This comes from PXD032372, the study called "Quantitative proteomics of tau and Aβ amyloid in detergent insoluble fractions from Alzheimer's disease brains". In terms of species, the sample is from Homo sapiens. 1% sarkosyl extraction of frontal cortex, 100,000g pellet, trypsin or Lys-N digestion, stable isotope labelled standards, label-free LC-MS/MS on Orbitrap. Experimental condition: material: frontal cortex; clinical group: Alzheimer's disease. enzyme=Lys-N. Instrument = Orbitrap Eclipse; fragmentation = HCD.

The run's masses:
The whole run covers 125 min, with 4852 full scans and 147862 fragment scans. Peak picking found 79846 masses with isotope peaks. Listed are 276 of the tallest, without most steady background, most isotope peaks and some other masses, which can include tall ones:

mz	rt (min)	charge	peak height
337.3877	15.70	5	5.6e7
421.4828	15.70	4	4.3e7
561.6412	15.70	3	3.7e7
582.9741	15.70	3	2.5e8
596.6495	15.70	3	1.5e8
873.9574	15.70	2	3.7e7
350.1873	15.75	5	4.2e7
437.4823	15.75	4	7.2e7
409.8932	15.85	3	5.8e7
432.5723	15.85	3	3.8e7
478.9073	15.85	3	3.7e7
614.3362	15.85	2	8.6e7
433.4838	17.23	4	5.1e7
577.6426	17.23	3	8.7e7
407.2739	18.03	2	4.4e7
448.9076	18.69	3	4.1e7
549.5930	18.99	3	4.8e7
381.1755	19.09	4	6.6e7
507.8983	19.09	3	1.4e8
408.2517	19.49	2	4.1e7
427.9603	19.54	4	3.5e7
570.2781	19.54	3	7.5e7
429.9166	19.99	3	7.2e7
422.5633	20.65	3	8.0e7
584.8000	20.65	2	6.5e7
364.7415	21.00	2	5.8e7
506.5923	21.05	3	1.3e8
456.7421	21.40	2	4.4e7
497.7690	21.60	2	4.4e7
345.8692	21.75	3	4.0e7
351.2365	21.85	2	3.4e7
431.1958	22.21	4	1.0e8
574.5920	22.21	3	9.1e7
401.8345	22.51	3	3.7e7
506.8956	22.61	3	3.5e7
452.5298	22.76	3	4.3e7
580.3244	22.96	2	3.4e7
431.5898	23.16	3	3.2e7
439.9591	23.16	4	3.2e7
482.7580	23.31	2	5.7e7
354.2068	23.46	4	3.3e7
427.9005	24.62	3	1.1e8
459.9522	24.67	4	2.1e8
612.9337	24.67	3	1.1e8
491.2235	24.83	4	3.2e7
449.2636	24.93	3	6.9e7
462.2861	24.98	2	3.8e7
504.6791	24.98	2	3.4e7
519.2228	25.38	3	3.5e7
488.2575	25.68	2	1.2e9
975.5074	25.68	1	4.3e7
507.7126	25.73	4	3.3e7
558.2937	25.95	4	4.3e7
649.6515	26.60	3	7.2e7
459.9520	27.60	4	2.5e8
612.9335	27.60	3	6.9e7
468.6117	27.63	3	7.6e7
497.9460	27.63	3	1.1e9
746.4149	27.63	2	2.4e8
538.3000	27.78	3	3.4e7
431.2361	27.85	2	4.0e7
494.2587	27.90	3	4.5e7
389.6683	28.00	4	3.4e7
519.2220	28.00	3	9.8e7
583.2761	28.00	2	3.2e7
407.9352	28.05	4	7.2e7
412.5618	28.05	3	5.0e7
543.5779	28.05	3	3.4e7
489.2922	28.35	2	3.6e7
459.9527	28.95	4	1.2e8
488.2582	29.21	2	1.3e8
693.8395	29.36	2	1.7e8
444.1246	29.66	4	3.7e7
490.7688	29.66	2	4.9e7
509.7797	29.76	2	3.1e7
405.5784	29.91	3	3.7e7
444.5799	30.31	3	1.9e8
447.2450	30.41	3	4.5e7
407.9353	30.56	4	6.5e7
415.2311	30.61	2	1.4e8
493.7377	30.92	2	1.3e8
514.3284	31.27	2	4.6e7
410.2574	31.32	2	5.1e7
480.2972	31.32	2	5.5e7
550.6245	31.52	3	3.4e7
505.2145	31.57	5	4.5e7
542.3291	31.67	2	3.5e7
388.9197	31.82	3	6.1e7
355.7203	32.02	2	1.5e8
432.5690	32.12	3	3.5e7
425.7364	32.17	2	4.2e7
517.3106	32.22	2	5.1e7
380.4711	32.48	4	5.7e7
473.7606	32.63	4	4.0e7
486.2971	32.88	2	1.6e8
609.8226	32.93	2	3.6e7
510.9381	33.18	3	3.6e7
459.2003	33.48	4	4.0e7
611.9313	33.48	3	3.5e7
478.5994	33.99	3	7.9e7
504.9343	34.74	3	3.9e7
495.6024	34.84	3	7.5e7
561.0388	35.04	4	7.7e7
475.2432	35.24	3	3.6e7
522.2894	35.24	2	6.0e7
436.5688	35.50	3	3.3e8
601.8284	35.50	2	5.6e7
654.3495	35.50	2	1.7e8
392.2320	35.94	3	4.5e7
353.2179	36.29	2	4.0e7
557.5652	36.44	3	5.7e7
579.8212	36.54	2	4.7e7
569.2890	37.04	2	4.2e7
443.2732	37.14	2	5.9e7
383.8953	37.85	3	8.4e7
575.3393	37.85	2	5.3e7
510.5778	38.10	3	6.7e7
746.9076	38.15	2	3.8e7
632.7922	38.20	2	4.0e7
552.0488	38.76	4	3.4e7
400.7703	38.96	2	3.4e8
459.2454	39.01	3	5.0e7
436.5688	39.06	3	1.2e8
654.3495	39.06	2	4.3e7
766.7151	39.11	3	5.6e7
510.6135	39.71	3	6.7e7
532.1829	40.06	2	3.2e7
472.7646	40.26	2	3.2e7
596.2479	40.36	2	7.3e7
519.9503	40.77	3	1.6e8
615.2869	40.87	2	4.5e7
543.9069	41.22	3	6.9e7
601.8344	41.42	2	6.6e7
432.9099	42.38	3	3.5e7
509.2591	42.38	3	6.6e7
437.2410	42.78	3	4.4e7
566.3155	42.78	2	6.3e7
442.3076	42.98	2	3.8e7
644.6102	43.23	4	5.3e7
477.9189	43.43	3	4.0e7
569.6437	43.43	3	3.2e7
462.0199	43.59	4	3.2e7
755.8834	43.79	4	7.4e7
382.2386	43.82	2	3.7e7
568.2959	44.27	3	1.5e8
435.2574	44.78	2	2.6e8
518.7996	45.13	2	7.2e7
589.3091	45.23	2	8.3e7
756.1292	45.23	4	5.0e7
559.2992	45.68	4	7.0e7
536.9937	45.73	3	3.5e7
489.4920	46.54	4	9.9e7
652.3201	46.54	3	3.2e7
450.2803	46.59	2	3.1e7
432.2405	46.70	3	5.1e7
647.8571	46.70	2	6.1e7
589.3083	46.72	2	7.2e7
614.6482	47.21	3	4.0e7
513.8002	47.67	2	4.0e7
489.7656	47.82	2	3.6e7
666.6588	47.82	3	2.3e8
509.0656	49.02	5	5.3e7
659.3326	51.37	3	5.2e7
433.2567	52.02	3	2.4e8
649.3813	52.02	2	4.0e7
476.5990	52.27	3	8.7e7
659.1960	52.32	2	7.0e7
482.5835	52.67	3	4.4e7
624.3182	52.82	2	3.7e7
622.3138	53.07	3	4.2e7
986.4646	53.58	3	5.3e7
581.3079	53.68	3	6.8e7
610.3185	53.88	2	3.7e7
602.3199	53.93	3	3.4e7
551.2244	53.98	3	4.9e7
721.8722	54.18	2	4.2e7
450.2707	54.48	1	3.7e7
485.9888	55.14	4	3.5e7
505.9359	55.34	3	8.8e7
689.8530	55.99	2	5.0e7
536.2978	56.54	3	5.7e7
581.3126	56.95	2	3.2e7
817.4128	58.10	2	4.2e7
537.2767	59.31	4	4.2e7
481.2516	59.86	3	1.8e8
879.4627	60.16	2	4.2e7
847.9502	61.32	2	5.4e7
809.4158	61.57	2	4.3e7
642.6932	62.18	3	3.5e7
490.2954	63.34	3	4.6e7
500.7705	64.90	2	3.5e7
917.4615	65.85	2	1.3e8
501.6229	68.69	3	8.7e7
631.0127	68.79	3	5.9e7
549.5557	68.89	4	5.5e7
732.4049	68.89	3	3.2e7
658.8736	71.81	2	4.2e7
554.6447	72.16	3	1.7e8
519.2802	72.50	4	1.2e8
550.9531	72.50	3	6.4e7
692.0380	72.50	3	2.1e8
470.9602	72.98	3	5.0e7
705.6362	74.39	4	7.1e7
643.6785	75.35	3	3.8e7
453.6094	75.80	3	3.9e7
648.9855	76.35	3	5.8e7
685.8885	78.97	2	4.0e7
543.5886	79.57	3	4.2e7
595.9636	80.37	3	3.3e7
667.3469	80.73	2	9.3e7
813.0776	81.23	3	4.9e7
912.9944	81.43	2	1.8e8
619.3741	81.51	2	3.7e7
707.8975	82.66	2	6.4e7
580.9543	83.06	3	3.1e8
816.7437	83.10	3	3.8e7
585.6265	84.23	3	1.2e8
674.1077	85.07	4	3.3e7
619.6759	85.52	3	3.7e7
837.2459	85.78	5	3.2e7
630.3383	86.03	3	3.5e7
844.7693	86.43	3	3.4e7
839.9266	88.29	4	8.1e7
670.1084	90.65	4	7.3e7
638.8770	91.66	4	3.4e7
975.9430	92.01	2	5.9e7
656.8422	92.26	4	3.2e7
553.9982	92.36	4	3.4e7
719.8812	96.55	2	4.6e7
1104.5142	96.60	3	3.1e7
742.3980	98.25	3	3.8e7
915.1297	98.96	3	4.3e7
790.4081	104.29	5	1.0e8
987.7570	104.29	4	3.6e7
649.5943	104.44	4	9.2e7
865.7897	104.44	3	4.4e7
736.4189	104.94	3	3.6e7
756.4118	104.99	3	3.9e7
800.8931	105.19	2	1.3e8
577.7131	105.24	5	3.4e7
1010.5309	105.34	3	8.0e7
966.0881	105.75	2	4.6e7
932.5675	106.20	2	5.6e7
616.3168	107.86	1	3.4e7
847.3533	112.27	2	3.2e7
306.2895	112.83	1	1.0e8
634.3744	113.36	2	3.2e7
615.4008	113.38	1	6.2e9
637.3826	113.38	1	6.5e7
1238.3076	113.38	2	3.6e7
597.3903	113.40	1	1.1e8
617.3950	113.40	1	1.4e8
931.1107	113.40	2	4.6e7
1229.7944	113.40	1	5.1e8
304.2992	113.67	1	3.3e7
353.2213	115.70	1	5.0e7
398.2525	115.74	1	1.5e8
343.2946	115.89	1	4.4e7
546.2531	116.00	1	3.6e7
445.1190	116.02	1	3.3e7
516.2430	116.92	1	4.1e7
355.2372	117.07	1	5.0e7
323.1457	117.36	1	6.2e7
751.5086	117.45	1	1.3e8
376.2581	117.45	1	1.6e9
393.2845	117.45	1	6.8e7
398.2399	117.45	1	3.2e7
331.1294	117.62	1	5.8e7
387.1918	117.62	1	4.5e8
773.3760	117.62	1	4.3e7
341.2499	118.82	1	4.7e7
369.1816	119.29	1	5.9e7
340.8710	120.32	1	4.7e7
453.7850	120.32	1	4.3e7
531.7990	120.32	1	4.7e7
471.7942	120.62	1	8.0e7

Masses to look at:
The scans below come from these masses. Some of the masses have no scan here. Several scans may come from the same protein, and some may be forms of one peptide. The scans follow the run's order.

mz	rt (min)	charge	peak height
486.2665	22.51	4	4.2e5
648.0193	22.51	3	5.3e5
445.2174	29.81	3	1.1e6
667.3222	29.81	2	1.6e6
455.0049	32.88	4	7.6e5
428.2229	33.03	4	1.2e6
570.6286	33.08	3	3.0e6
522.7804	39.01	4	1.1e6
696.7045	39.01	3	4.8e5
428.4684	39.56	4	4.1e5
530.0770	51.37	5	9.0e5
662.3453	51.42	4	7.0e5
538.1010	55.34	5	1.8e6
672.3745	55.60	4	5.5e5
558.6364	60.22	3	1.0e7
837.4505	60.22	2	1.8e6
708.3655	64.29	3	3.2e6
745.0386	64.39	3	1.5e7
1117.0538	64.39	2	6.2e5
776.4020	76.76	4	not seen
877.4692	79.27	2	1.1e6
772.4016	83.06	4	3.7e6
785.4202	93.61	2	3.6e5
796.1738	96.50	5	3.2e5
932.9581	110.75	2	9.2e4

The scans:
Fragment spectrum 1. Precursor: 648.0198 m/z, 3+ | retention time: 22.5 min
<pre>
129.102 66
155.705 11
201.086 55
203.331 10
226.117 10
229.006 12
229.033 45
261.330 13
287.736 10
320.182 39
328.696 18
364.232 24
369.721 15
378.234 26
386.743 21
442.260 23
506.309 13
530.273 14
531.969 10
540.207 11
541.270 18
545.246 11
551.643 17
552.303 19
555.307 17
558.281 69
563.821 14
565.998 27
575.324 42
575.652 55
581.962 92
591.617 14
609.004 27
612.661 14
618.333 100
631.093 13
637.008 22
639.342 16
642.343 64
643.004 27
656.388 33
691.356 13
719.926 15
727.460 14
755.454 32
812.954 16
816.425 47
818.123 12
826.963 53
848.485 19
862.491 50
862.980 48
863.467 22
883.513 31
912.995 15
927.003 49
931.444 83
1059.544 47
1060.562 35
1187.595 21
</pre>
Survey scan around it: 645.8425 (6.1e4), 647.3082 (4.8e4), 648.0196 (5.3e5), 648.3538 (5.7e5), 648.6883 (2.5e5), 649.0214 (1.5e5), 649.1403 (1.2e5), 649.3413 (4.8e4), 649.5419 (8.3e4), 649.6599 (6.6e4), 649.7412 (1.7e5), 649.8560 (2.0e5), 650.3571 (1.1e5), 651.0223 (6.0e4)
Fragment assignments: {"816.43": "y8", "931.44": "y9 +D", "1059.54": "y10 +K", "530.27": "y10^2+", "1187.60": "y11 +Q", "656.39": "b6", "328.70": "b6^2+", "755.45": "b7 +V", "378.23": "b7^2+", "883.51": "b8 +Q", "442.26": "b8^2+", "506.31": "b9^2+ +K", "563.82": "b10^2+ +D", "826.96": "b15^2+", "862.49": "b16^2+ +A", "927.00": "b17^2+ +E", "201.09": "y2-H2O", "320.18": "b6-NH3^2+", "369.72": "b7-NH3^2+", "555.31": "b10-NH3^2+", "727.46": "a7", "642.34": "parent-NH3^3+"}
Best candidate: KARTAQVQKDARIGEAEA (confidence 0.90)
Source protein: Flotillin-1 (FLOT1, O75955)

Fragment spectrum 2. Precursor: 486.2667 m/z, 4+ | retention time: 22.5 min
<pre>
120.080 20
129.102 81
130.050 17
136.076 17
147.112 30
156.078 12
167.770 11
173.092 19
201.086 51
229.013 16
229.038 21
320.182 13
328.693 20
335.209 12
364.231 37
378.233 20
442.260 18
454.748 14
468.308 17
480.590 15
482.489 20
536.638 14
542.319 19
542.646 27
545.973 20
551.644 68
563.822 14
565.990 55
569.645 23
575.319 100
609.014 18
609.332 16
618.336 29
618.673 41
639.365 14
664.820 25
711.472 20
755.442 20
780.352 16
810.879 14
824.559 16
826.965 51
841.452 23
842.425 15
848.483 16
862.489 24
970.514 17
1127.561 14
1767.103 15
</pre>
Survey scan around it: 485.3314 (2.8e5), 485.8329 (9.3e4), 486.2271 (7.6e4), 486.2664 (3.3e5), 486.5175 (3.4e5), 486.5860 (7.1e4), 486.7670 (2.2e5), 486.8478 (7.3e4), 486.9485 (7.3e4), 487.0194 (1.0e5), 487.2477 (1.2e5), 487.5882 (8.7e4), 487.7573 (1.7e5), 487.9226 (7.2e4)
Same neutral mass as scan 1, in a different charge state and at about the same time. Recurring here: that scan's b6^2+, b7, b7^2+, b8^2+, b10^2+, b15^2+ and b16^2+.
Fragment assignments: {"328.69": "b6^2+", "755.44": "b7 +V", "378.23": "b7^2+", "442.26": "b8^2+ +Q", "563.82": "b10^2+ +KD", "826.97": "b15^2+", "551.64": "b15^3+", "862.49": "b16^2+ +A", "575.32": "b16^3+", "618.34": "b17^3+ +E", "201.09": "y2-H2O", "639.37": "b6-NH3", "320.18": "b6-NH3^2+", "618.67": "b17^3+ M+1"}
Best candidate: KARTAQVQKDARIGEAEA (confidence 0.90)
Source protein: Flotillin-1 (FLOT1, O75955)

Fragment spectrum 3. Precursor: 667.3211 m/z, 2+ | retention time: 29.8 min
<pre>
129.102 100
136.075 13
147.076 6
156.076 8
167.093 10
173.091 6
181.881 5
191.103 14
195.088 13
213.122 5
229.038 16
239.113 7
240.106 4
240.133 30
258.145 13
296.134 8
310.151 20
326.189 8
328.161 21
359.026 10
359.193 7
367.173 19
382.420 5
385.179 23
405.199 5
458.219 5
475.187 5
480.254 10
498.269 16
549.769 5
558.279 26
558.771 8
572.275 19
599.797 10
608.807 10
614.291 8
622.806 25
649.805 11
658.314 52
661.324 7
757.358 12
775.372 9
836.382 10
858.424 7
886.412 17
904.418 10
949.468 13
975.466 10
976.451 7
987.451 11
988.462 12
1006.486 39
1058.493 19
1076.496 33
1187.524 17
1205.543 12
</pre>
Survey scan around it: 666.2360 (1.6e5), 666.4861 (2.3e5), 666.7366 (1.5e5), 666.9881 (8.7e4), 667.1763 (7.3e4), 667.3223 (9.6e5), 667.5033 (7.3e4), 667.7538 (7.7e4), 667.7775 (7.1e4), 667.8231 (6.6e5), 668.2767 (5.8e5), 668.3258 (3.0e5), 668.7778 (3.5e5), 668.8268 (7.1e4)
Fragment assignments: {"191.10": "y2 +TA", "328.16": "y3 +H", "385.18": "y4 +G", "498.27": "y5 +L", "661.32": "y6 +Y", "775.37": "y7 +N", "904.42": "y8 +E", "975.47": "y9 +A", "1076.50": "y10 +T", "1205.54": "y11 +E", "258.15": "b2 +KE", "359.19": "b3 +T", "836.38": "b7", "949.47": "b8 +L", "1006.49": "b9 +G", "572.28": "b10^2+ +H", "622.81": "b11^2+ +T", "173.09": "y2-H2O", "310.15": "y3-H2O", "367.17": "y4-H2O", "480.25": "y5-H2O", "757.36": "y7-H2O", "886.41": "y8-H2O", "1058.49": "y10-H2O", "1187.52": "y11-H2O", "240.13": "b2-H2O", "988.46": "b9-H2O", "614.29": "b11-NH3^2+", "658.31": "parent-H2O^2+", "167.09": "internal-GH-CO", "195.09": "internal-GH", "239.11": "internal-HT", "296.13": "internal-GHT", "136.08": "imm Y"}
Best candidate: KETAENYLGHTA (confidence 0.99)
Source protein: Stress-70 protein, mitochondrial (HSPA9, P38646)

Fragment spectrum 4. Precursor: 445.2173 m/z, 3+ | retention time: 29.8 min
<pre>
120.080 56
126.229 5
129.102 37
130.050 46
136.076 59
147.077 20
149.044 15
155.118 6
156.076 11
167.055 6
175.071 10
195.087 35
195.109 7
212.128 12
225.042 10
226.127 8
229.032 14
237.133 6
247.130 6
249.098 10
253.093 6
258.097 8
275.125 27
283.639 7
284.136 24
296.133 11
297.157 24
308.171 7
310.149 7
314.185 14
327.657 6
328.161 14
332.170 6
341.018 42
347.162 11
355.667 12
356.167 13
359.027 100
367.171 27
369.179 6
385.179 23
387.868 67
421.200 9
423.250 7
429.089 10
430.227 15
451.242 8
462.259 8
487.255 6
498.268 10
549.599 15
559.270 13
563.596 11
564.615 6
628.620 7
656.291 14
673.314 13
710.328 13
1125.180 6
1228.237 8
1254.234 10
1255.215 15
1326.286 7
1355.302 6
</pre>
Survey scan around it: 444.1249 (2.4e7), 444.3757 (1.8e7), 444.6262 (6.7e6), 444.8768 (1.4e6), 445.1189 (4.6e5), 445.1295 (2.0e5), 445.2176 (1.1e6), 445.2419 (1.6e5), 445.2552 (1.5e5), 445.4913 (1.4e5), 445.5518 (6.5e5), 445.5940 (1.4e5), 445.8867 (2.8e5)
Same neutral mass as scan 3, in a different charge state and at about the same time. The peaks in common include that scan's y3, y4 and y5.
Fragment assignments: {"328.16": "y3 +HTA", "385.18": "y4 +G", "498.27": "y5 +L", "430.23": "b4", "559.27": "b5 +E", "673.31": "b6 +N", "310.15": "y3-H2O", "367.17": "y4-H2O", "656.29": "b6-NH3", "136.08": "imm Y"}
Best candidate: KETAENYLGHTA (confidence 0.99)
Source protein: Stress-70 protein, mitochondrial (HSPA9, P38646)

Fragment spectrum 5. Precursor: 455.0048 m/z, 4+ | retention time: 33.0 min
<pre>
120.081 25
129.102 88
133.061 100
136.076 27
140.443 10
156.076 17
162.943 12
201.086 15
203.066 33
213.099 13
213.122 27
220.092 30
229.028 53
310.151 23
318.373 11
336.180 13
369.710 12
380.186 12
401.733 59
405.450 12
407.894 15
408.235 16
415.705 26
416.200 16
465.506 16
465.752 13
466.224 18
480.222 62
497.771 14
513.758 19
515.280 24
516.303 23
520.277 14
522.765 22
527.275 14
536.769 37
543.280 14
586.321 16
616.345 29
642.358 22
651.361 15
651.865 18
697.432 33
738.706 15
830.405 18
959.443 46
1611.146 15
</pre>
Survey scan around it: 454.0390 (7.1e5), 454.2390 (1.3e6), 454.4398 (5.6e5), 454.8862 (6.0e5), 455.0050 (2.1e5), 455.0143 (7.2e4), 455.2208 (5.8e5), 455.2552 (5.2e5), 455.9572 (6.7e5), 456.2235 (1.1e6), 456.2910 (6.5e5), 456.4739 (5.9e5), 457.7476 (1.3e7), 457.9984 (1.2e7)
Fragment assignments: no ion series assigned
Best candidate: unassigned

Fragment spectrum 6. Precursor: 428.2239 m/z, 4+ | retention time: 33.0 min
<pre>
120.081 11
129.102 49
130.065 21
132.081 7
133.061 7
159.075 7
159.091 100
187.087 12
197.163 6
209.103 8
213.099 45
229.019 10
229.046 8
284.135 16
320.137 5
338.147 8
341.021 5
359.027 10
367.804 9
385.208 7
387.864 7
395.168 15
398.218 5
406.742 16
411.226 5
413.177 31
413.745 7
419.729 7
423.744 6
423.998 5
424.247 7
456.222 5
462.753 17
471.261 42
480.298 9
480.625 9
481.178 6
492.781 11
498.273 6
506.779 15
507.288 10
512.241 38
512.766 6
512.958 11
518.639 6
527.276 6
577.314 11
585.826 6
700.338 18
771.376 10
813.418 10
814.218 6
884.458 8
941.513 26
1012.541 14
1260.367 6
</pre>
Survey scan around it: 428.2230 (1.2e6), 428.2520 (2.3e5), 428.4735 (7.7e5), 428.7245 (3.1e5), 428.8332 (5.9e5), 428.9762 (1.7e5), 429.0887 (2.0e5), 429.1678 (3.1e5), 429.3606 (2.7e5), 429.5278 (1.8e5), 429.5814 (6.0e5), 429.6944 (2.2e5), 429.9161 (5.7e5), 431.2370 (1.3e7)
Fragment assignments: {"213.10": "y2 +HG", "284.14": "y3 +A", "413.18": "y4 +E", "512.24": "y5 +V", "413.75": "b8^2+", "941.51": "b9 +D", "471.26": "b9^2+", "1012.54": "b10 +A", "506.78": "b10^2+", "395.17": "y4-H2O", "159.08": "internal-AS", "209.10": "internal-AH", "320.14": "internal-EAH-H2O", "338.15": "internal-EAH", "159.09": "imm W"}
Best candidate: KIVRASNGDAWVEAHG (confidence 0.90)
Source protein: Stress-70 protein, mitochondrial (HSPA9, P38646)

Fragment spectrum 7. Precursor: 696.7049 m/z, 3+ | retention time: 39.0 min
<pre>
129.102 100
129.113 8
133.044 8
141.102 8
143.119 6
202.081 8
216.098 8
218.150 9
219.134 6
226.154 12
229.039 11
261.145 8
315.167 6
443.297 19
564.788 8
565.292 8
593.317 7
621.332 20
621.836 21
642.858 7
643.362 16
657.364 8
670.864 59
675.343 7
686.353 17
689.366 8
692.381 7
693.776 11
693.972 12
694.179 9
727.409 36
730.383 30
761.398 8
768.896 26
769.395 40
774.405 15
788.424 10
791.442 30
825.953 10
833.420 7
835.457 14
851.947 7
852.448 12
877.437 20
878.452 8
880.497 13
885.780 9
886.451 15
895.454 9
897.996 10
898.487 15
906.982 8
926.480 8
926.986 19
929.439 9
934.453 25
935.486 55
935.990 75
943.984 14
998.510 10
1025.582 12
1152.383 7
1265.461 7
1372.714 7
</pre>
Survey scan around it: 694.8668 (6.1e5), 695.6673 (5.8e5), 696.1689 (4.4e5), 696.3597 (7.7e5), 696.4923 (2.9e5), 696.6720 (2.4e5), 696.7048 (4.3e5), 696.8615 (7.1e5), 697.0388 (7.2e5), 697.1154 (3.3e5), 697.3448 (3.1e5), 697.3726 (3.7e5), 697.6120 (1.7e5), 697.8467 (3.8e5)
Fragment assignments: {"219.13": "y2 +LS", "564.79": "b10^2+", "621.33": "b11^2+ +I", "670.86": "b12^2+ +V", "727.41": "b13^2+ +I", "791.44": "b14^2+ +Q", "906.98": "b17^2+ +SSG", "935.49": "b18^2+ +G", "315.17": "y4-H2O", "730.38": "y8-H2O", "825.95": "b15-H2O^2+", "926.48": "b18-H2O^2+", "926.99": "b18-NH3^2+", "202.08": "internal-SGG", "216.10": "internal-GTG", "129.11": "imm R", "565.29": "b10^2+ M+1", "621.84": "b11^2+ M+1", "935.99": "b18^2+ M+1"}
Best candidate: KDKGTGREQQIVIQSSGGLS (confidence 0.90)
Source protein: Stress-70 protein, mitochondrial (HSPA9, P38646)

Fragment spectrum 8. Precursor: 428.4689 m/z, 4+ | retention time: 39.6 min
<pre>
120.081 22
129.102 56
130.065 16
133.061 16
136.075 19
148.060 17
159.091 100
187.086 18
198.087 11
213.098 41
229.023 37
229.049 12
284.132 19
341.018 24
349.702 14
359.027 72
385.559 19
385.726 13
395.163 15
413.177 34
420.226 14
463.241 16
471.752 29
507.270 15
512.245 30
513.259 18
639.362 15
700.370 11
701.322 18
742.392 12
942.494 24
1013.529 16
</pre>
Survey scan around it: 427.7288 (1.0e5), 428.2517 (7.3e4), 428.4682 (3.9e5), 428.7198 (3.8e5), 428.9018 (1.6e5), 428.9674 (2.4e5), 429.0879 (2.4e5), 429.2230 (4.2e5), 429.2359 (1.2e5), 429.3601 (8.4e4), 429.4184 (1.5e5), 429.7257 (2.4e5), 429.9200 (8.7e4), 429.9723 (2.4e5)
Against scan 6, this peptide measures about 0.98 Da heavier. Shared peaks include that scan's y2, y3, y4 and y5. Moved by the same mass, divided by the ion's charge: that scan's b9 to 942.49, b9^2+ to 471.75, b10 to 1013.53, b10^2+ to 507.27.
Fragment assignments: {"213.10": "y2 +HG", "284.13": "y3 +A", "413.18": "y4 +E", "512.25": "y5 +V", "385.73": "b7^2+", "942.49": "b9 +GD", "471.75": "b9^2+", "1013.53": "b10 +A", "507.27": "b10^2+", "395.16": "y4-H2O", "198.09": "y4-H2O^2+", "463.24": "b9-NH3^2+", "159.09": "imm W"}
Best candidate: KIVRASN[+0.9840]GDAWVEAHG (confidence 0.80)
Source protein: Stress-70 protein, mitochondrial (HSPA9, P38646), if the peptide is right

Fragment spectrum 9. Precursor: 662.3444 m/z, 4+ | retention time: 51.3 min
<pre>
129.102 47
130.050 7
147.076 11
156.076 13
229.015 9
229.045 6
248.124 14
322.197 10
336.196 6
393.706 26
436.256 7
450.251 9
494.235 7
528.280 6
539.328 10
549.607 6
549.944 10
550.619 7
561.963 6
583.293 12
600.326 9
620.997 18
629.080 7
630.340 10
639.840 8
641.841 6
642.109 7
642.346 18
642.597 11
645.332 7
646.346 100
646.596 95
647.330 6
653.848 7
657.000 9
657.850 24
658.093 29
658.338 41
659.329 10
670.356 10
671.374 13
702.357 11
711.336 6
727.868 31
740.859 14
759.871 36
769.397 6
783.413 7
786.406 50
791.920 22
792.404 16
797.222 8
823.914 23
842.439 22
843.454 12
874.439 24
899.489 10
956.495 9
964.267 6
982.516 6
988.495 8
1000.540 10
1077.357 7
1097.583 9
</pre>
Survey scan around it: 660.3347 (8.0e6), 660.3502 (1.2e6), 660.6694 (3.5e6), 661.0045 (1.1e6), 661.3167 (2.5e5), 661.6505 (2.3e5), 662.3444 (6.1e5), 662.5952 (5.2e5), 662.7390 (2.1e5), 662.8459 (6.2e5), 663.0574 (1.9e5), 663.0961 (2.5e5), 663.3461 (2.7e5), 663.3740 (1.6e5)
Fragment assignments: {"645.33": "y11^2+", "702.36": "y12^2+ +N", "759.87": "y13^2+ +D", "823.91": "y14^2+ +K", "549.61": "y14^3+", "874.44": "y15^2+ +T", "583.29": "y15^3+", "621.00": "y16^3+ +L", "988.50": "y17^2+ +D", "659.33": "y17^3+", "671.37": "b6", "336.20": "b6^2+", "786.41": "b7 +D", "393.71": "b7^2+", "899.49": "b8 +L", "450.25": "b8^2+", "1000.54": "b9 +T", "658.34": "b17^3+", "130.05": "y1-H2O", "727.87": "y13-CH4SO^2+", "791.92": "y14-CH4SO^2+", "842.44": "y15-CH4SO^2+", "956.50": "y17-CH4SO^2+", "982.52": "b9-H2O", "670.36": "b12-H2O^2+", "646.35": "parent-CH4SO^4+", "657.85": "parent-H2O^4+", "658.09": "parent-NH3^4+", "549.94": "y14^3+ M+1", "646.60": "parent-CH4SO^4+ M+1"}
Best candidate: KRETGVDLTKDNM[+15.9949]ALQRVREAAE (confidence 0.90)
Source protein: Stress-70 protein, mitochondrial (HSPA9, P38646)

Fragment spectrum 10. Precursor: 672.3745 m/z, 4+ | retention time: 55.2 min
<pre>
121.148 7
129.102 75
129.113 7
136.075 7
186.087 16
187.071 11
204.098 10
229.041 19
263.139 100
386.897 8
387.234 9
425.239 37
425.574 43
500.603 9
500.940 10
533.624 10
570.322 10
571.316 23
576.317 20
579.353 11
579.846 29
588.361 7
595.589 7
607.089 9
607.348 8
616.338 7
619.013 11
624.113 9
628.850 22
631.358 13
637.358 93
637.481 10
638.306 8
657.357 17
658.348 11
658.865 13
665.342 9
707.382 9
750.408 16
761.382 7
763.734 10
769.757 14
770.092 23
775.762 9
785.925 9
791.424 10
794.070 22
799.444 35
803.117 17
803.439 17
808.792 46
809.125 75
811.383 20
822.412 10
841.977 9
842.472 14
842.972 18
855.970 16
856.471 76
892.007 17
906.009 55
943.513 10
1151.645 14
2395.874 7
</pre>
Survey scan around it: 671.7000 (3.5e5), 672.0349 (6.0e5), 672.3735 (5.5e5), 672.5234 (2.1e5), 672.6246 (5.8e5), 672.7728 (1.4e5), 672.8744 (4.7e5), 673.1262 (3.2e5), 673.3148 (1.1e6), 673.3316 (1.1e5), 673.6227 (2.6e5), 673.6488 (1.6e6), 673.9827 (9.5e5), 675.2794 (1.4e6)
Fragment assignments: {"263.14": "y2 +PF", "658.87": "y11^2+", "707.38": "y12^2+ +P", "822.41": "y14^2+ +DD", "763.73": "y19^3+", "579.85": "b9^2+", "386.90": "b9^3+", "637.36": "b10^2+ +D", "425.24": "b10^3+", "750.41": "b12^2+ +PE", "500.60": "b12^3+", "533.62": "b13^3+ +V", "576.32": "b14^3+ +Q", "619.01": "b15^3+ +K", "657.36": "b16^3+ +D", "775.76": "b19^3+ +IKN", "808.79": "b20^3+ +V", "943.51": "y8-NH3", "628.85": "b10-NH3^2+", "791.42": "b13-NH3^2+", "129.11": "imm R", "136.08": "imm Y", "387.23": "b9^3+ M+1", "425.57": "b10^3+ M+1", "500.94": "b12^3+ M+1", "809.13": "b20^3+ M+1"}
Best candidate: KRLIGRRYDDPEVQKDIKNVPF (confidence 0.99)
Source protein: Stress-70 protein, mitochondrial (HSPA9, P38646)

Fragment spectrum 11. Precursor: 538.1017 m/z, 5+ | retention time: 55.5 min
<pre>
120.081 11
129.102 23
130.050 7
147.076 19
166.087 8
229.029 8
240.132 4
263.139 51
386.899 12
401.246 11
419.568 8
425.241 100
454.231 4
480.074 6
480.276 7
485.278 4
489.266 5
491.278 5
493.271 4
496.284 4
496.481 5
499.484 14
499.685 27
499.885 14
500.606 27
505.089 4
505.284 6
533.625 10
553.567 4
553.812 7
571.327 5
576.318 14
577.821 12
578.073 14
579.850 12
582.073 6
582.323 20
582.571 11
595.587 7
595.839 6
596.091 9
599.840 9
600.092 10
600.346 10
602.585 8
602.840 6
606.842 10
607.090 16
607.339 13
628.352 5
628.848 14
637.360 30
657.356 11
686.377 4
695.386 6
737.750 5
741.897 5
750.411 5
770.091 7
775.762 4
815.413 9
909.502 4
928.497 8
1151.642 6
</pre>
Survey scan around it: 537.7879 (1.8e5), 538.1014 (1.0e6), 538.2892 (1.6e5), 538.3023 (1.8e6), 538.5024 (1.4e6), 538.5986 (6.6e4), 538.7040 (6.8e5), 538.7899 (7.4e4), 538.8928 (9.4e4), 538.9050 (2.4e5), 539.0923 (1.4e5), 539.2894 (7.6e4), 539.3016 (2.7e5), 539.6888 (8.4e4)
Same neutral mass as scan 10, in a different charge state and at about the same time. Recurring here: scan 10's b10^3+, b12^2+, b12^3+, b13^3+, b14^3+, b16^3+, b19^3+ and y2.
Fragment assignments: {"166.09": "y1 +F", "263.14": "y2 +P", "579.85": "b9^2+", "386.90": "b9^3+", "637.36": "b10^2+ +D", "425.24": "b10^3+", "750.41": "b12^2+ +PE", "500.61": "b12^3+", "533.63": "b13^3+ +V", "576.32": "b14^3+ +Q", "657.36": "b16^3+ +KD", "737.75": "b18^3+ +IK", "775.76": "b19^3+ +N", "571.33": "b9-NH3^2+", "628.35": "b10-H2O^2+", "628.85": "b10-NH3^2+", "741.90": "b12-NH3^2+", "454.23": "internal-PEVQ", "582.32": "internal-PEVQK", "120.08": "imm F"}
Best candidate: KRLIGRRYDDPEVQKDIKNVPF (confidence 0.90)
Source protein: Stress-70 protein, mitochondrial (HSPA9, P38646)

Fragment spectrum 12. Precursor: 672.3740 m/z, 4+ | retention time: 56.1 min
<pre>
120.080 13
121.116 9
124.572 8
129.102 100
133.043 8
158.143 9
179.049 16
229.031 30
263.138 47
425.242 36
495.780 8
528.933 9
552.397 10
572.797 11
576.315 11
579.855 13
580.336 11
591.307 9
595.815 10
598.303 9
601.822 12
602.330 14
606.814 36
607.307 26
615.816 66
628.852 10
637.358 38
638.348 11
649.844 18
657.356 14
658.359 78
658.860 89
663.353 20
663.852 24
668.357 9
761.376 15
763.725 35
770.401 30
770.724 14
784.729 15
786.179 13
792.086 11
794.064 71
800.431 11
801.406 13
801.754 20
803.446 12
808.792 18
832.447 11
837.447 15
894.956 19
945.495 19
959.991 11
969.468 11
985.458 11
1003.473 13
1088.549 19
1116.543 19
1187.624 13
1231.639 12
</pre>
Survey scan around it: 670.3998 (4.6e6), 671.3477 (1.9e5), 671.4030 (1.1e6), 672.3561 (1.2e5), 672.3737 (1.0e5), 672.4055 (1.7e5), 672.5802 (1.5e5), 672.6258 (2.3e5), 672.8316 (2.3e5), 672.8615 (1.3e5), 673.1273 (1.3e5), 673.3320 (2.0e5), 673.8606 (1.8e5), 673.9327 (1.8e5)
Same precursor as scan 10. The peaks in common include scan 10's b10^2+, b10^3+, b14^3+, b16^3+, b20^3+, y2, y11^2+ and y19^3+.
Fragment assignments: {"263.14": "y2 +PF", "832.45": "y7", "658.86": "y11^2+", "1088.55": "y18^2+", "763.73": "y19^3+ +I", "579.86": "b9^2+", "637.36": "b10^2+ +D", "425.24": "b10^3+", "576.32": "b14^3+", "657.36": "b16^3+ +KD", "808.79": "b20^3+", "894.96": "y15-H2O^2+", "628.85": "b10-NH3^2+", "120.08": "imm F"}
Best candidate: KRLIGRRYDDPEVQKDIKNVPF (confidence 0.90)
Source protein: Stress-70 protein, mitochondrial (HSPA9, P38646)

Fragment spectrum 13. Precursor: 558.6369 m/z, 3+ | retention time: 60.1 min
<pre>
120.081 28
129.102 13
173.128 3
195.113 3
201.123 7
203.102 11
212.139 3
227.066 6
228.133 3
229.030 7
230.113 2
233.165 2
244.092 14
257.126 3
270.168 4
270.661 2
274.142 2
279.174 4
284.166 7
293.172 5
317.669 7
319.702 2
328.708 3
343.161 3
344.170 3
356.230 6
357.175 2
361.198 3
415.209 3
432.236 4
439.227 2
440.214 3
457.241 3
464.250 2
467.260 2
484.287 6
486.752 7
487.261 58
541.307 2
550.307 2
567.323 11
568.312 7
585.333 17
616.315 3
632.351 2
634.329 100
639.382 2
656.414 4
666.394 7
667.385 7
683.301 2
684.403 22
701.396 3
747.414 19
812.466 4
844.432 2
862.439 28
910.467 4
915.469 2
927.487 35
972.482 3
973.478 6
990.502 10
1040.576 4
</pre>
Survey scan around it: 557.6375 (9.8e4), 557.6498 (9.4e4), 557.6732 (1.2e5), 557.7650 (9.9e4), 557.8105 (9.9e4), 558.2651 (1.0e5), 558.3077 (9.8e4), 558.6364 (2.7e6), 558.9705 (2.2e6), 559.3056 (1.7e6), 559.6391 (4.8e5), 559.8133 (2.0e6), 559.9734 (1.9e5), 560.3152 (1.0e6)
Fragment assignments: {"203.10": "y2 +PS", "274.14": "y3 +A", "487.26": "y5 +GR", "634.33": "y6 +F", "317.67": "y6^2+", "747.41": "y7 +L", "862.44": "y8 +D", "990.50": "y9 +Q", "356.23": "b3 +KVQ", "484.29": "b4 +Q", "585.33": "b5 +T", "293.17": "b5^2+", "684.40": "b6 +V", "812.47": "b7 +Q", "927.49": "b8 +D", "464.25": "b8^2+", "1040.58": "b9 +L", "616.32": "y6-H2O", "844.43": "y8-H2O", "972.48": "y9-H2O", "973.48": "y9-NH3", "486.75": "y9-H2O^2+", "467.26": "b4-NH3", "567.32": "b5-H2O", "568.31": "b5-NH3", "284.17": "b5-H2O^2+", "666.39": "b6-H2O", "667.39": "b6-NH3", "910.47": "b8-NH3", "173.13": "internal-TV-CO", "201.12": "internal-TV", "228.13": "internal-VQ", "230.11": "internal-QT", "244.09": "internal-QD", "257.13": "internal-QQ", "343.16": "internal-VQD", "357.18": "internal-QDL", "361.20": "internal-FGR", "432.24": "internal-FGRA", "457.24": "internal-VQQT", "120.08": "imm F"}
Best candidate: KVQQTVQDLFGRAPS (confidence 0.99)
Source protein: Stress-70 protein, mitochondrial (HSPA9, P38646)

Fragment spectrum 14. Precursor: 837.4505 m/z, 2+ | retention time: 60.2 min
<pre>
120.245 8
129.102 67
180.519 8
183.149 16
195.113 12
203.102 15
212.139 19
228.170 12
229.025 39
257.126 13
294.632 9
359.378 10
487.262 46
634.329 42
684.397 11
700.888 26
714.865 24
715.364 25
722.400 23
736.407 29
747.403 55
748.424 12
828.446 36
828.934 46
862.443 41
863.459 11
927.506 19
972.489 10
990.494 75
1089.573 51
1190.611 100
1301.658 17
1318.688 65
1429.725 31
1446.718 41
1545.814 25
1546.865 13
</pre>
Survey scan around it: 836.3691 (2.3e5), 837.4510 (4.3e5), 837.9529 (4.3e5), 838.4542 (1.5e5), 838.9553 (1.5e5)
Same neutral mass as scan 13, in a different charge state and at about the same time. Shared peaks include that scan's b6, b8, y2, y5, y6, y7, y8 and y9.
Fragment assignments: {"203.10": "y2 +PS", "487.26": "y5 +GRA", "634.33": "y6 +F", "747.40": "y7 +L", "862.44": "y8 +D", "990.49": "y9 +Q", "1089.57": "y10 +V", "1190.61": "y11 +T", "1318.69": "y12 +Q", "1446.72": "y13 +Q", "1545.81": "y14 +V", "228.17": "b2 +KV", "684.40": "b6", "927.51": "b8 +QD", "700.89": "b12^2+", "736.41": "b13^2+ +A", "972.49": "y9-H2O", "1301.66": "y12-NH3", "1429.73": "y13-NH3", "714.87": "y13-H2O^2+", "715.36": "y13-NH3^2+", "828.45": "parent-H2O^2+", "828.93": "parent-NH3^2+"}
Best candidate: KVQQTVQDLFGRAPS (confidence 0.99)
Source protein: Stress-70 protein, mitochondrial (HSPA9, P38646)

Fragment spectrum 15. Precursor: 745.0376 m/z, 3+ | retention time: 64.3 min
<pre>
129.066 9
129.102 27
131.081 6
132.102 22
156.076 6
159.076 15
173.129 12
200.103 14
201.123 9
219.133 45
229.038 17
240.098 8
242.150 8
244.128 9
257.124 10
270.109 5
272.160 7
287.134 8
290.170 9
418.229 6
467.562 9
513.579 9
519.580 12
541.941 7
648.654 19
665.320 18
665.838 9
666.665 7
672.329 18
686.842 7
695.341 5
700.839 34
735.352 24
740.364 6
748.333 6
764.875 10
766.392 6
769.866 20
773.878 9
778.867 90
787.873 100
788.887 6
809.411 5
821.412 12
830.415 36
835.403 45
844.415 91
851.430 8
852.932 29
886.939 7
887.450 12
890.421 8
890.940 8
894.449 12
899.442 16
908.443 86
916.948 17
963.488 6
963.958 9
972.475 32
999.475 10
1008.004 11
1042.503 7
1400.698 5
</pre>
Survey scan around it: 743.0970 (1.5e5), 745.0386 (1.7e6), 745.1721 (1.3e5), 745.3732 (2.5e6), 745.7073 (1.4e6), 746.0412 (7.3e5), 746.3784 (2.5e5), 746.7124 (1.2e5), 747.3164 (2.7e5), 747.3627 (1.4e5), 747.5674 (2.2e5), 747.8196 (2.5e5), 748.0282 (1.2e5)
Fragment assignments: {"132.10": "y1 +L", "219.13": "y2 +S", "290.17": "y3 +A", "418.23": "y4 +Q", "887.45": "y17^2+", "244.13": "b2 +KD", "665.32": "b12^2+", "700.84": "b13^2+ +A", "787.87": "b15^2+ +SS", "844.42": "b16^2+ +L", "908.44": "b17^2+ +Q", "972.48": "b18^2+ +Q", "201.12": "y2-H2O", "272.16": "y3-H2O", "735.35": "b14-H2O^2+", "778.87": "b15-H2O^2+", "835.40": "b16-H2O^2+", "899.44": "b17-H2O^2+", "963.96": "b18-NH3^2+", "999.48": "b19-NH3^2+", "1042.50": "b20-H2O^2+", "131.08": "internal-TG-CO", "159.08": "internal-TG", "200.10": "internal-QA", "242.15": "internal-LQ", "257.12": "internal-QQ", "287.13": "internal-QAS"}
Best candidate: KDSETGENIRQAASSLQQASL (confidence 0.99)
Source protein: Stress-70 protein, mitochondrial (HSPA9, P38646)

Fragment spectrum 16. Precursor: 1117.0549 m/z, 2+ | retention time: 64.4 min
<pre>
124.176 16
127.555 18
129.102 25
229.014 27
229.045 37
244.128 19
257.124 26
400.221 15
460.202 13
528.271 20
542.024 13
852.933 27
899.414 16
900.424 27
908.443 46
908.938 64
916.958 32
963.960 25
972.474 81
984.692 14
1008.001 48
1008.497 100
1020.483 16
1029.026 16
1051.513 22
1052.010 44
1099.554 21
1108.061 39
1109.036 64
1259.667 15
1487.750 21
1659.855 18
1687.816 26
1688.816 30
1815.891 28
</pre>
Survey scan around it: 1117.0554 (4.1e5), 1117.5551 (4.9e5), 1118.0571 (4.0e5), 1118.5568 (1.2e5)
The same neutral mass as scan 15, in a different charge state and at about the same time. The peaks in common include scan 15's b2, b17^2+ and b18^2+.
Fragment assignments: {"1259.67": "y12", "244.13": "b2 +KD", "460.20": "b4 +SE", "1687.82": "b16", "1815.89": "b17 +Q", "908.44": "b17^2+", "972.47": "b18^2+ +Q", "1008.00": "b19^2+ +A", "1051.51": "b20^2+ +S", "400.22": "y4-H2O", "528.27": "y5-H2O", "963.96": "b18-NH3^2+", "1108.06": "parent-H2O^2+", "908.94": "b17^2+ M+1", "1008.50": "b19^2+ M+1", "1052.01": "b20^2+ M+1", "1688.82": "b16 M+1"}
Best candidate: KDSETGENIRQAASSLQQASL (confidence 0.90)
Source protein: Stress-70 protein, mitochondrial (HSPA9, P38646)

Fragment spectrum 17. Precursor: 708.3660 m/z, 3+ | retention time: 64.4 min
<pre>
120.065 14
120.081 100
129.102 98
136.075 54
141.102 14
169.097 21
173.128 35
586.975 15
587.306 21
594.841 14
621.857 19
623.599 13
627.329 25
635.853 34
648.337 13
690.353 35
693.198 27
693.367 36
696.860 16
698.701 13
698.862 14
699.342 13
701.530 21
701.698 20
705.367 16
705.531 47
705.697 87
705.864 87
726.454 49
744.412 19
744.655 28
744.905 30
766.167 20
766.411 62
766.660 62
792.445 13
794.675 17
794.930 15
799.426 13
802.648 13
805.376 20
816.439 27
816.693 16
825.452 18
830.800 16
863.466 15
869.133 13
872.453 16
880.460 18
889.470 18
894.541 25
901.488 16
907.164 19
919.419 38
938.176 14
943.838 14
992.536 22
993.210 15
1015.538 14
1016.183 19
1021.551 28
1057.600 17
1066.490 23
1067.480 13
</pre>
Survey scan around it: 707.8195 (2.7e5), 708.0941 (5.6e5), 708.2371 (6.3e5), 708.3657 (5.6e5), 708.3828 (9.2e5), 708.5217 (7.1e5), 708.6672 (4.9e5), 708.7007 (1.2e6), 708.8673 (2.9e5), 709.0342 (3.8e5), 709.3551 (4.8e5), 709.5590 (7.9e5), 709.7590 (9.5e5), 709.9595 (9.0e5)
Fragment assignments: {"120.07": "y1 +T", "690.35": "y6", "805.38": "y7 +D", "919.42": "y8 +N", "1066.49": "y9 +F", "726.45": "b7", "894.54": "b9 +PA", "1057.60": "b10 +Y", "120.08": "imm F", "136.08": "imm Y"}
Best candidate: KNAVITVPAYFNDSQRQAT (confidence 0.90)
Source protein: Stress-70 protein, mitochondrial (HSPA9, P38646)

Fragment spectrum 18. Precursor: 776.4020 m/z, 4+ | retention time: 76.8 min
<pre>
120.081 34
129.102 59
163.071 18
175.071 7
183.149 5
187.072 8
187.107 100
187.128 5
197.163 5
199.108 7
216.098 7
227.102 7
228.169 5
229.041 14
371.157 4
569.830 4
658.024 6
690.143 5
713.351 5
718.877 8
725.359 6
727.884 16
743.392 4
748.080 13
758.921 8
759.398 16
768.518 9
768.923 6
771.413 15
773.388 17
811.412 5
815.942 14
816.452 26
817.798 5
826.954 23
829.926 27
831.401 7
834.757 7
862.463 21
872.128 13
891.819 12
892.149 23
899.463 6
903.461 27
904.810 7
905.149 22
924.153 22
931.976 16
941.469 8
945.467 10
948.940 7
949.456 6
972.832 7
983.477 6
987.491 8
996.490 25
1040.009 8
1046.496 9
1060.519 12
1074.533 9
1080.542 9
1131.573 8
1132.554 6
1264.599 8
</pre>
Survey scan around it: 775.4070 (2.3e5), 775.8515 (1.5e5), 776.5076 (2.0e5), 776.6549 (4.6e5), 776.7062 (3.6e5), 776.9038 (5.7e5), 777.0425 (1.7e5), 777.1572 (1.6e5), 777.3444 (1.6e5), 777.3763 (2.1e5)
Fragment assignments: {"187.11": "y2 +PA", "945.47": "y9", "1060.52": "y10 +D", "1131.57": "y22^2+", "228.17": "b2 +KV", "727.88": "b14^2+", "826.95": "b16^2+ +VV", "862.46": "b17^2+ +A", "658.02": "b19^3+ +FT", "904.81": "b26^3+", "972.83": "b28^3+ +GM[+15.9949]", "718.88": "b14-H2O^2+", "120.08": "imm F"}
Best candidate: KVLENAEGARTTPSVVAFTADGERLVGM[+15.9949]PA (confidence 0.90)
Source protein: Stress-70 protein, mitochondrial (HSPA9, P38646)

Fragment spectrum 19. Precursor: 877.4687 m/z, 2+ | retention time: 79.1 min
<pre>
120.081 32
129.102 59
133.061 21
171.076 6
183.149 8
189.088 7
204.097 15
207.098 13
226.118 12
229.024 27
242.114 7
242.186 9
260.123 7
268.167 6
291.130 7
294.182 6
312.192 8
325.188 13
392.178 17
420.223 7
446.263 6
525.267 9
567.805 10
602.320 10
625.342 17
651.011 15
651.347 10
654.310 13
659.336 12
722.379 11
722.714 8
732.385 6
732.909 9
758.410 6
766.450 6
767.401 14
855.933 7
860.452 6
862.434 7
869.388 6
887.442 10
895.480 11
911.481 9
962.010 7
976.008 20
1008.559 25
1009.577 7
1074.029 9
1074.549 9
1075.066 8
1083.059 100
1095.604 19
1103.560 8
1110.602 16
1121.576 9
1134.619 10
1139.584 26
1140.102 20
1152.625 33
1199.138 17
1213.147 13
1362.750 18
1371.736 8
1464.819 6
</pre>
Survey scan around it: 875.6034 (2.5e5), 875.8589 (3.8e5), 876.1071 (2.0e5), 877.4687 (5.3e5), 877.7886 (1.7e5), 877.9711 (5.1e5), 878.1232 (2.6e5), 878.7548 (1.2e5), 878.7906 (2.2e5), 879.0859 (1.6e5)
Fragment assignments: {"133.06": "y1 +N", "204.10": "y2 +A", "291.13": "y3 +S", "392.18": "y4 +T", "602.32": "y6 +PL", "659.34": "y7 +G", "242.19": "b2 +KL", "766.45": "b7", "895.48": "b8 +E", "1095.60": "b10 +IS", "1152.63": "b11 +G", "625.34": "b12^2+ +P", "1362.75": "b13 +L", "1134.62": "b11-H2O", "567.81": "b11-H2O^2+", "242.11": "internal-SGP", "260.12": "internal-TSA", "268.17": "internal-GPL", "294.18": "internal-PLT-H2O", "312.19": "internal-PLT", "325.19": "internal-PQV", "525.27": "internal-PQVAE", "654.31": "internal-PQVAEE"}
Best candidate: KLPQVAEEISGPLTSAN (confidence 0.99)
Source protein: Flotillin-1 (FLOT1, O75955)

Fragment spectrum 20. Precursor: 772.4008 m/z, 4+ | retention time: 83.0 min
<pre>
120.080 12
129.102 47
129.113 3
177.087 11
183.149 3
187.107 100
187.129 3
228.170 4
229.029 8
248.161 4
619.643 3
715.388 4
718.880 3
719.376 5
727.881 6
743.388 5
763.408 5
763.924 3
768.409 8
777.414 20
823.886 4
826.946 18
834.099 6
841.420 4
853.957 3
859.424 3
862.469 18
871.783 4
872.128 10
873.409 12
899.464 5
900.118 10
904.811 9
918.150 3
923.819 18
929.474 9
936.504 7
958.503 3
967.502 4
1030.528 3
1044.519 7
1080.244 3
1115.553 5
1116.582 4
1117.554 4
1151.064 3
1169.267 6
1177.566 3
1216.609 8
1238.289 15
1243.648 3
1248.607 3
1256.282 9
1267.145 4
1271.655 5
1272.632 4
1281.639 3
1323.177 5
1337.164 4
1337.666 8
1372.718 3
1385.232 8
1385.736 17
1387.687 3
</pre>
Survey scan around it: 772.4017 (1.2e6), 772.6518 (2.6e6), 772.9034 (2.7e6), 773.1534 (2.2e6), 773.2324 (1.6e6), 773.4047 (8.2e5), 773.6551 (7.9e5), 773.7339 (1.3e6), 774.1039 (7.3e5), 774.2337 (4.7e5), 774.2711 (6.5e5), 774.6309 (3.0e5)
Compared with scan 18, this peptide measures about 16.00 Da lighter. Shared peaks include that scan's b2, b14^2+, b16^2+, b17^2+, b26^3+ and y2. Shifted by that mass, divided by the ion's charge: scan 18's b28^3+ to 967.50, y9 to 929.47, y10 to 1044.52.
Fragment assignments: {"187.11": "y2 +PA", "929.47": "y9", "1044.52": "y10 +D", "1115.55": "y11 +A", "1216.61": "y12 +T", "768.41": "y23^3+", "228.17": "b2 +KV", "727.88": "b14^2+", "777.41": "b15^2+ +V", "826.95": "b16^2+ +V", "862.47": "b17^2+ +A", "834.10": "b24^3+", "871.78": "b25^3+ +L", "904.81": "b26^3+ +V", "1385.23": "b27^2+ +G", "923.82": "b27^3+", "967.50": "b28^3+ +M", "718.88": "b14-H2O^2+", "719.38": "b14-NH3^2+", "853.96": "b17-NH3^2+", "120.08": "imm F", "129.11": "imm R", "1385.74": "b27^2+ M+1"}
Best candidate: KVLENAEGARTTPSVVAFTADGERLVGMPA (confidence 0.99)
Source protein: Stress-70 protein, mitochondrial (HSPA9, P38646)

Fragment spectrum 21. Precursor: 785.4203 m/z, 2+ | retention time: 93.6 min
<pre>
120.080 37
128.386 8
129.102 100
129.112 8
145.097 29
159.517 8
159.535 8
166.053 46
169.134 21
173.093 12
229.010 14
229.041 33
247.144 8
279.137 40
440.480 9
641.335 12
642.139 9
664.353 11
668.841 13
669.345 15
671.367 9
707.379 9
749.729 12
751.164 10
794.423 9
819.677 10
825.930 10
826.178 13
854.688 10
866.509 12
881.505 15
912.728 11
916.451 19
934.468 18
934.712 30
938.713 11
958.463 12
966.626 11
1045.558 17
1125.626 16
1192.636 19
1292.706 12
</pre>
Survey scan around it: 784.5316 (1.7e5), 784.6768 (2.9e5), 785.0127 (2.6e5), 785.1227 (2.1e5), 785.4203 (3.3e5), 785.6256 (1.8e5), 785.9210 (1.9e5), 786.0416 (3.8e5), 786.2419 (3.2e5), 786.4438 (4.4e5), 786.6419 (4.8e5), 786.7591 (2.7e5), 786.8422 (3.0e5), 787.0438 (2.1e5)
Fragment assignments: {"166.05": "y1 +M[+15.9949]", "279.14": "y2 +L", "1045.56": "b10", "1192.64": "b11 +F", "120.08": "imm F"}
Best candidate: KLYSPSQIGAFVLM[+15.9949] (confidence 0.90)
Source protein: Stress-70 protein, mitochondrial (HSPA9, P38646)

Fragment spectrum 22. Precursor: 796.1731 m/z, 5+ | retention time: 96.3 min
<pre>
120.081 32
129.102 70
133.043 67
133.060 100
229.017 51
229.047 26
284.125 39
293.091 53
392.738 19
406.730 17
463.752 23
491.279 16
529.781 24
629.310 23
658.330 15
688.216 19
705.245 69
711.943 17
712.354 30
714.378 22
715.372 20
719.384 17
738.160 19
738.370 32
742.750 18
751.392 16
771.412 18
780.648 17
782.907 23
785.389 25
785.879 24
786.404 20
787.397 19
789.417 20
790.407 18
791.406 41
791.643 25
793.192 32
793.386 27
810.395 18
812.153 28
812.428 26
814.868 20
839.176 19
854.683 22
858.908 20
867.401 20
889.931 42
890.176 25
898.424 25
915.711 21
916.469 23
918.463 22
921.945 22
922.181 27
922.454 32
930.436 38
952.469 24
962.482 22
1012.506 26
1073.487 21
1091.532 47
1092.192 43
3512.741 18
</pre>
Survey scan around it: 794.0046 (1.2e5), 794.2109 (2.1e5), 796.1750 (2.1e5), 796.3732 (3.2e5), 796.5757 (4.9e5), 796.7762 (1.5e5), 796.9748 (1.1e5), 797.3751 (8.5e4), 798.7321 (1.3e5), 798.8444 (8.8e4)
Fragment assignments: {"133.06": "y1 +N", "293.09": "y2 +C[+57.0215]", "705.25": "y6", "406.73": "b7^2+", "463.75": "b8^2+ +N", "629.31": "b11^2+ +MAE", "714.38": "b13^2+ +GI", "751.39": "b20^3+", "1091.53": "b28^3+", "688.22": "y6-NH3", "284.13": "internal-PAD", "120.08": "imm F", "133.04": "imm C(cam)"}
Best candidate: KERVEAVNMAEGIIHDTETKMEEFKDQLPADEC[+57.0215]N (confidence 0.60)
Source protein: Stress-70 protein, mitochondrial (HSPA9, P38646), if the peptide is right

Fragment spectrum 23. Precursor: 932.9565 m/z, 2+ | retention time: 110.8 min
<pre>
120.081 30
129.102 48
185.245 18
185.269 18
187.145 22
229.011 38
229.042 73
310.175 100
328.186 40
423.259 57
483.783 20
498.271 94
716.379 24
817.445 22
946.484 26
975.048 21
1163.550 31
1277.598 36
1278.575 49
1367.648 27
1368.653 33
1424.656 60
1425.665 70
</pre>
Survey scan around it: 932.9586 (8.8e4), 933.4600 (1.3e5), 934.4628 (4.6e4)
Fragment assignments: {"498.27": "y4", "817.45": "y6 +YR", "946.48": "y7 +E", "1277.60": "y10 +DTD", "1424.66": "y11 +F", "328.19": "b3 +[+42.0106]-ALT", "1367.65": "b11", "310.18": "b3-H2O", "423.26": "b4-H2O", "120.08": "imm F", "1368.65": "b11 M+1", "1425.67": "y11 M+1"}
Best candidate: [+42.0106]-ALTLFDTDEYRPPVW (confidence 0.90)
Source protein: N-chimaerin (CHN1, P15882)

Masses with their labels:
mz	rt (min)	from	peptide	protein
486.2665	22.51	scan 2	KARTAQVQKDARIGEAEA	FLOT1
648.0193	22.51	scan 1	KARTAQVQKDARIGEAEA	FLOT1
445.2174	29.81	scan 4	KETAENYLGHTA	HSPA9
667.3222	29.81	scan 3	KETAENYLGHTA	HSPA9
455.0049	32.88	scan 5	unassigned	-
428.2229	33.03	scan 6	KIVRASNGDAWVEAHG	HSPA9
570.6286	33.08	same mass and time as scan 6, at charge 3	KIVRASNGDAWVEAHG	HSPA9
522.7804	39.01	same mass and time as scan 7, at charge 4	KDKGTGREQQIVIQSSGGLS	HSPA9
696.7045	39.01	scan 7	KDKGTGREQQIVIQSSGGLS	HSPA9
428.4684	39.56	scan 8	KIVRASN[+0.9840]GDAWVEAHG (uncertain)	HSPA9, if the peptide is right
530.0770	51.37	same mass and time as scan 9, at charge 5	KRETGVDLTKDNM[+15.9949]ALQRVREAAE	HSPA9
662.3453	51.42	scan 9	KRETGVDLTKDNM[+15.9949]ALQRVREAAE	HSPA9
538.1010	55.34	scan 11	KRLIGRRYDDPEVQKDIKNVPF	HSPA9
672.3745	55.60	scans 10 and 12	KRLIGRRYDDPEVQKDIKNVPF	HSPA9
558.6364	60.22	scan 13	KVQQTVQDLFGRAPS	HSPA9
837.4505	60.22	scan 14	KVQQTVQDLFGRAPS	HSPA9
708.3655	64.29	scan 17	KNAVITVPAYFNDSQRQAT	HSPA9
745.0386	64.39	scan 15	KDSETGENIRQAASSLQQASL	HSPA9
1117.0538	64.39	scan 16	KDSETGENIRQAASSLQQASL	HSPA9
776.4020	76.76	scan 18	KVLENAEGARTTPSVVAFTADGERLVGM[+15.9949]PA	HSPA9
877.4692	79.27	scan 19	KLPQVAEEISGPLTSAN	FLOT1
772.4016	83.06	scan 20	KVLENAEGARTTPSVVAFTADGERLVGMPA	HSPA9
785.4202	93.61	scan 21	KLYSPSQIGAFVLM[+15.9949]	HSPA9
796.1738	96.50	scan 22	KERVEAVNMAEGIIHDTETKMEEFKDQLPADEC[+57.0215]N (uncertain)	HSPA9, if the peptide is right
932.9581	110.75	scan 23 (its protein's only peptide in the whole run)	[+42.0106]-ALTLFDTDEYRPPVW	CHN1 (rests on one peptide)

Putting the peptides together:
- Scans 1, 2 and 19: 2 peptides of Flotillin-1 (FLOT1, O75955). These scans cover residues 166-183 and 360-376 of its 427 residues.
- Scans 3, 4, 6, 7, 9, 10, 11, 12, 13, 14, 15, 16, 17, 18, 20 and 21: 10 peptides of Stress-70 protein, mitochondrial (HSPA9, P38646). These scans cover residues 76-105, 121-172, 175-205, 291-313, 394-408, 535-554 and 625-645 of its 679 residues. Scans 8 and 22 may belong here too.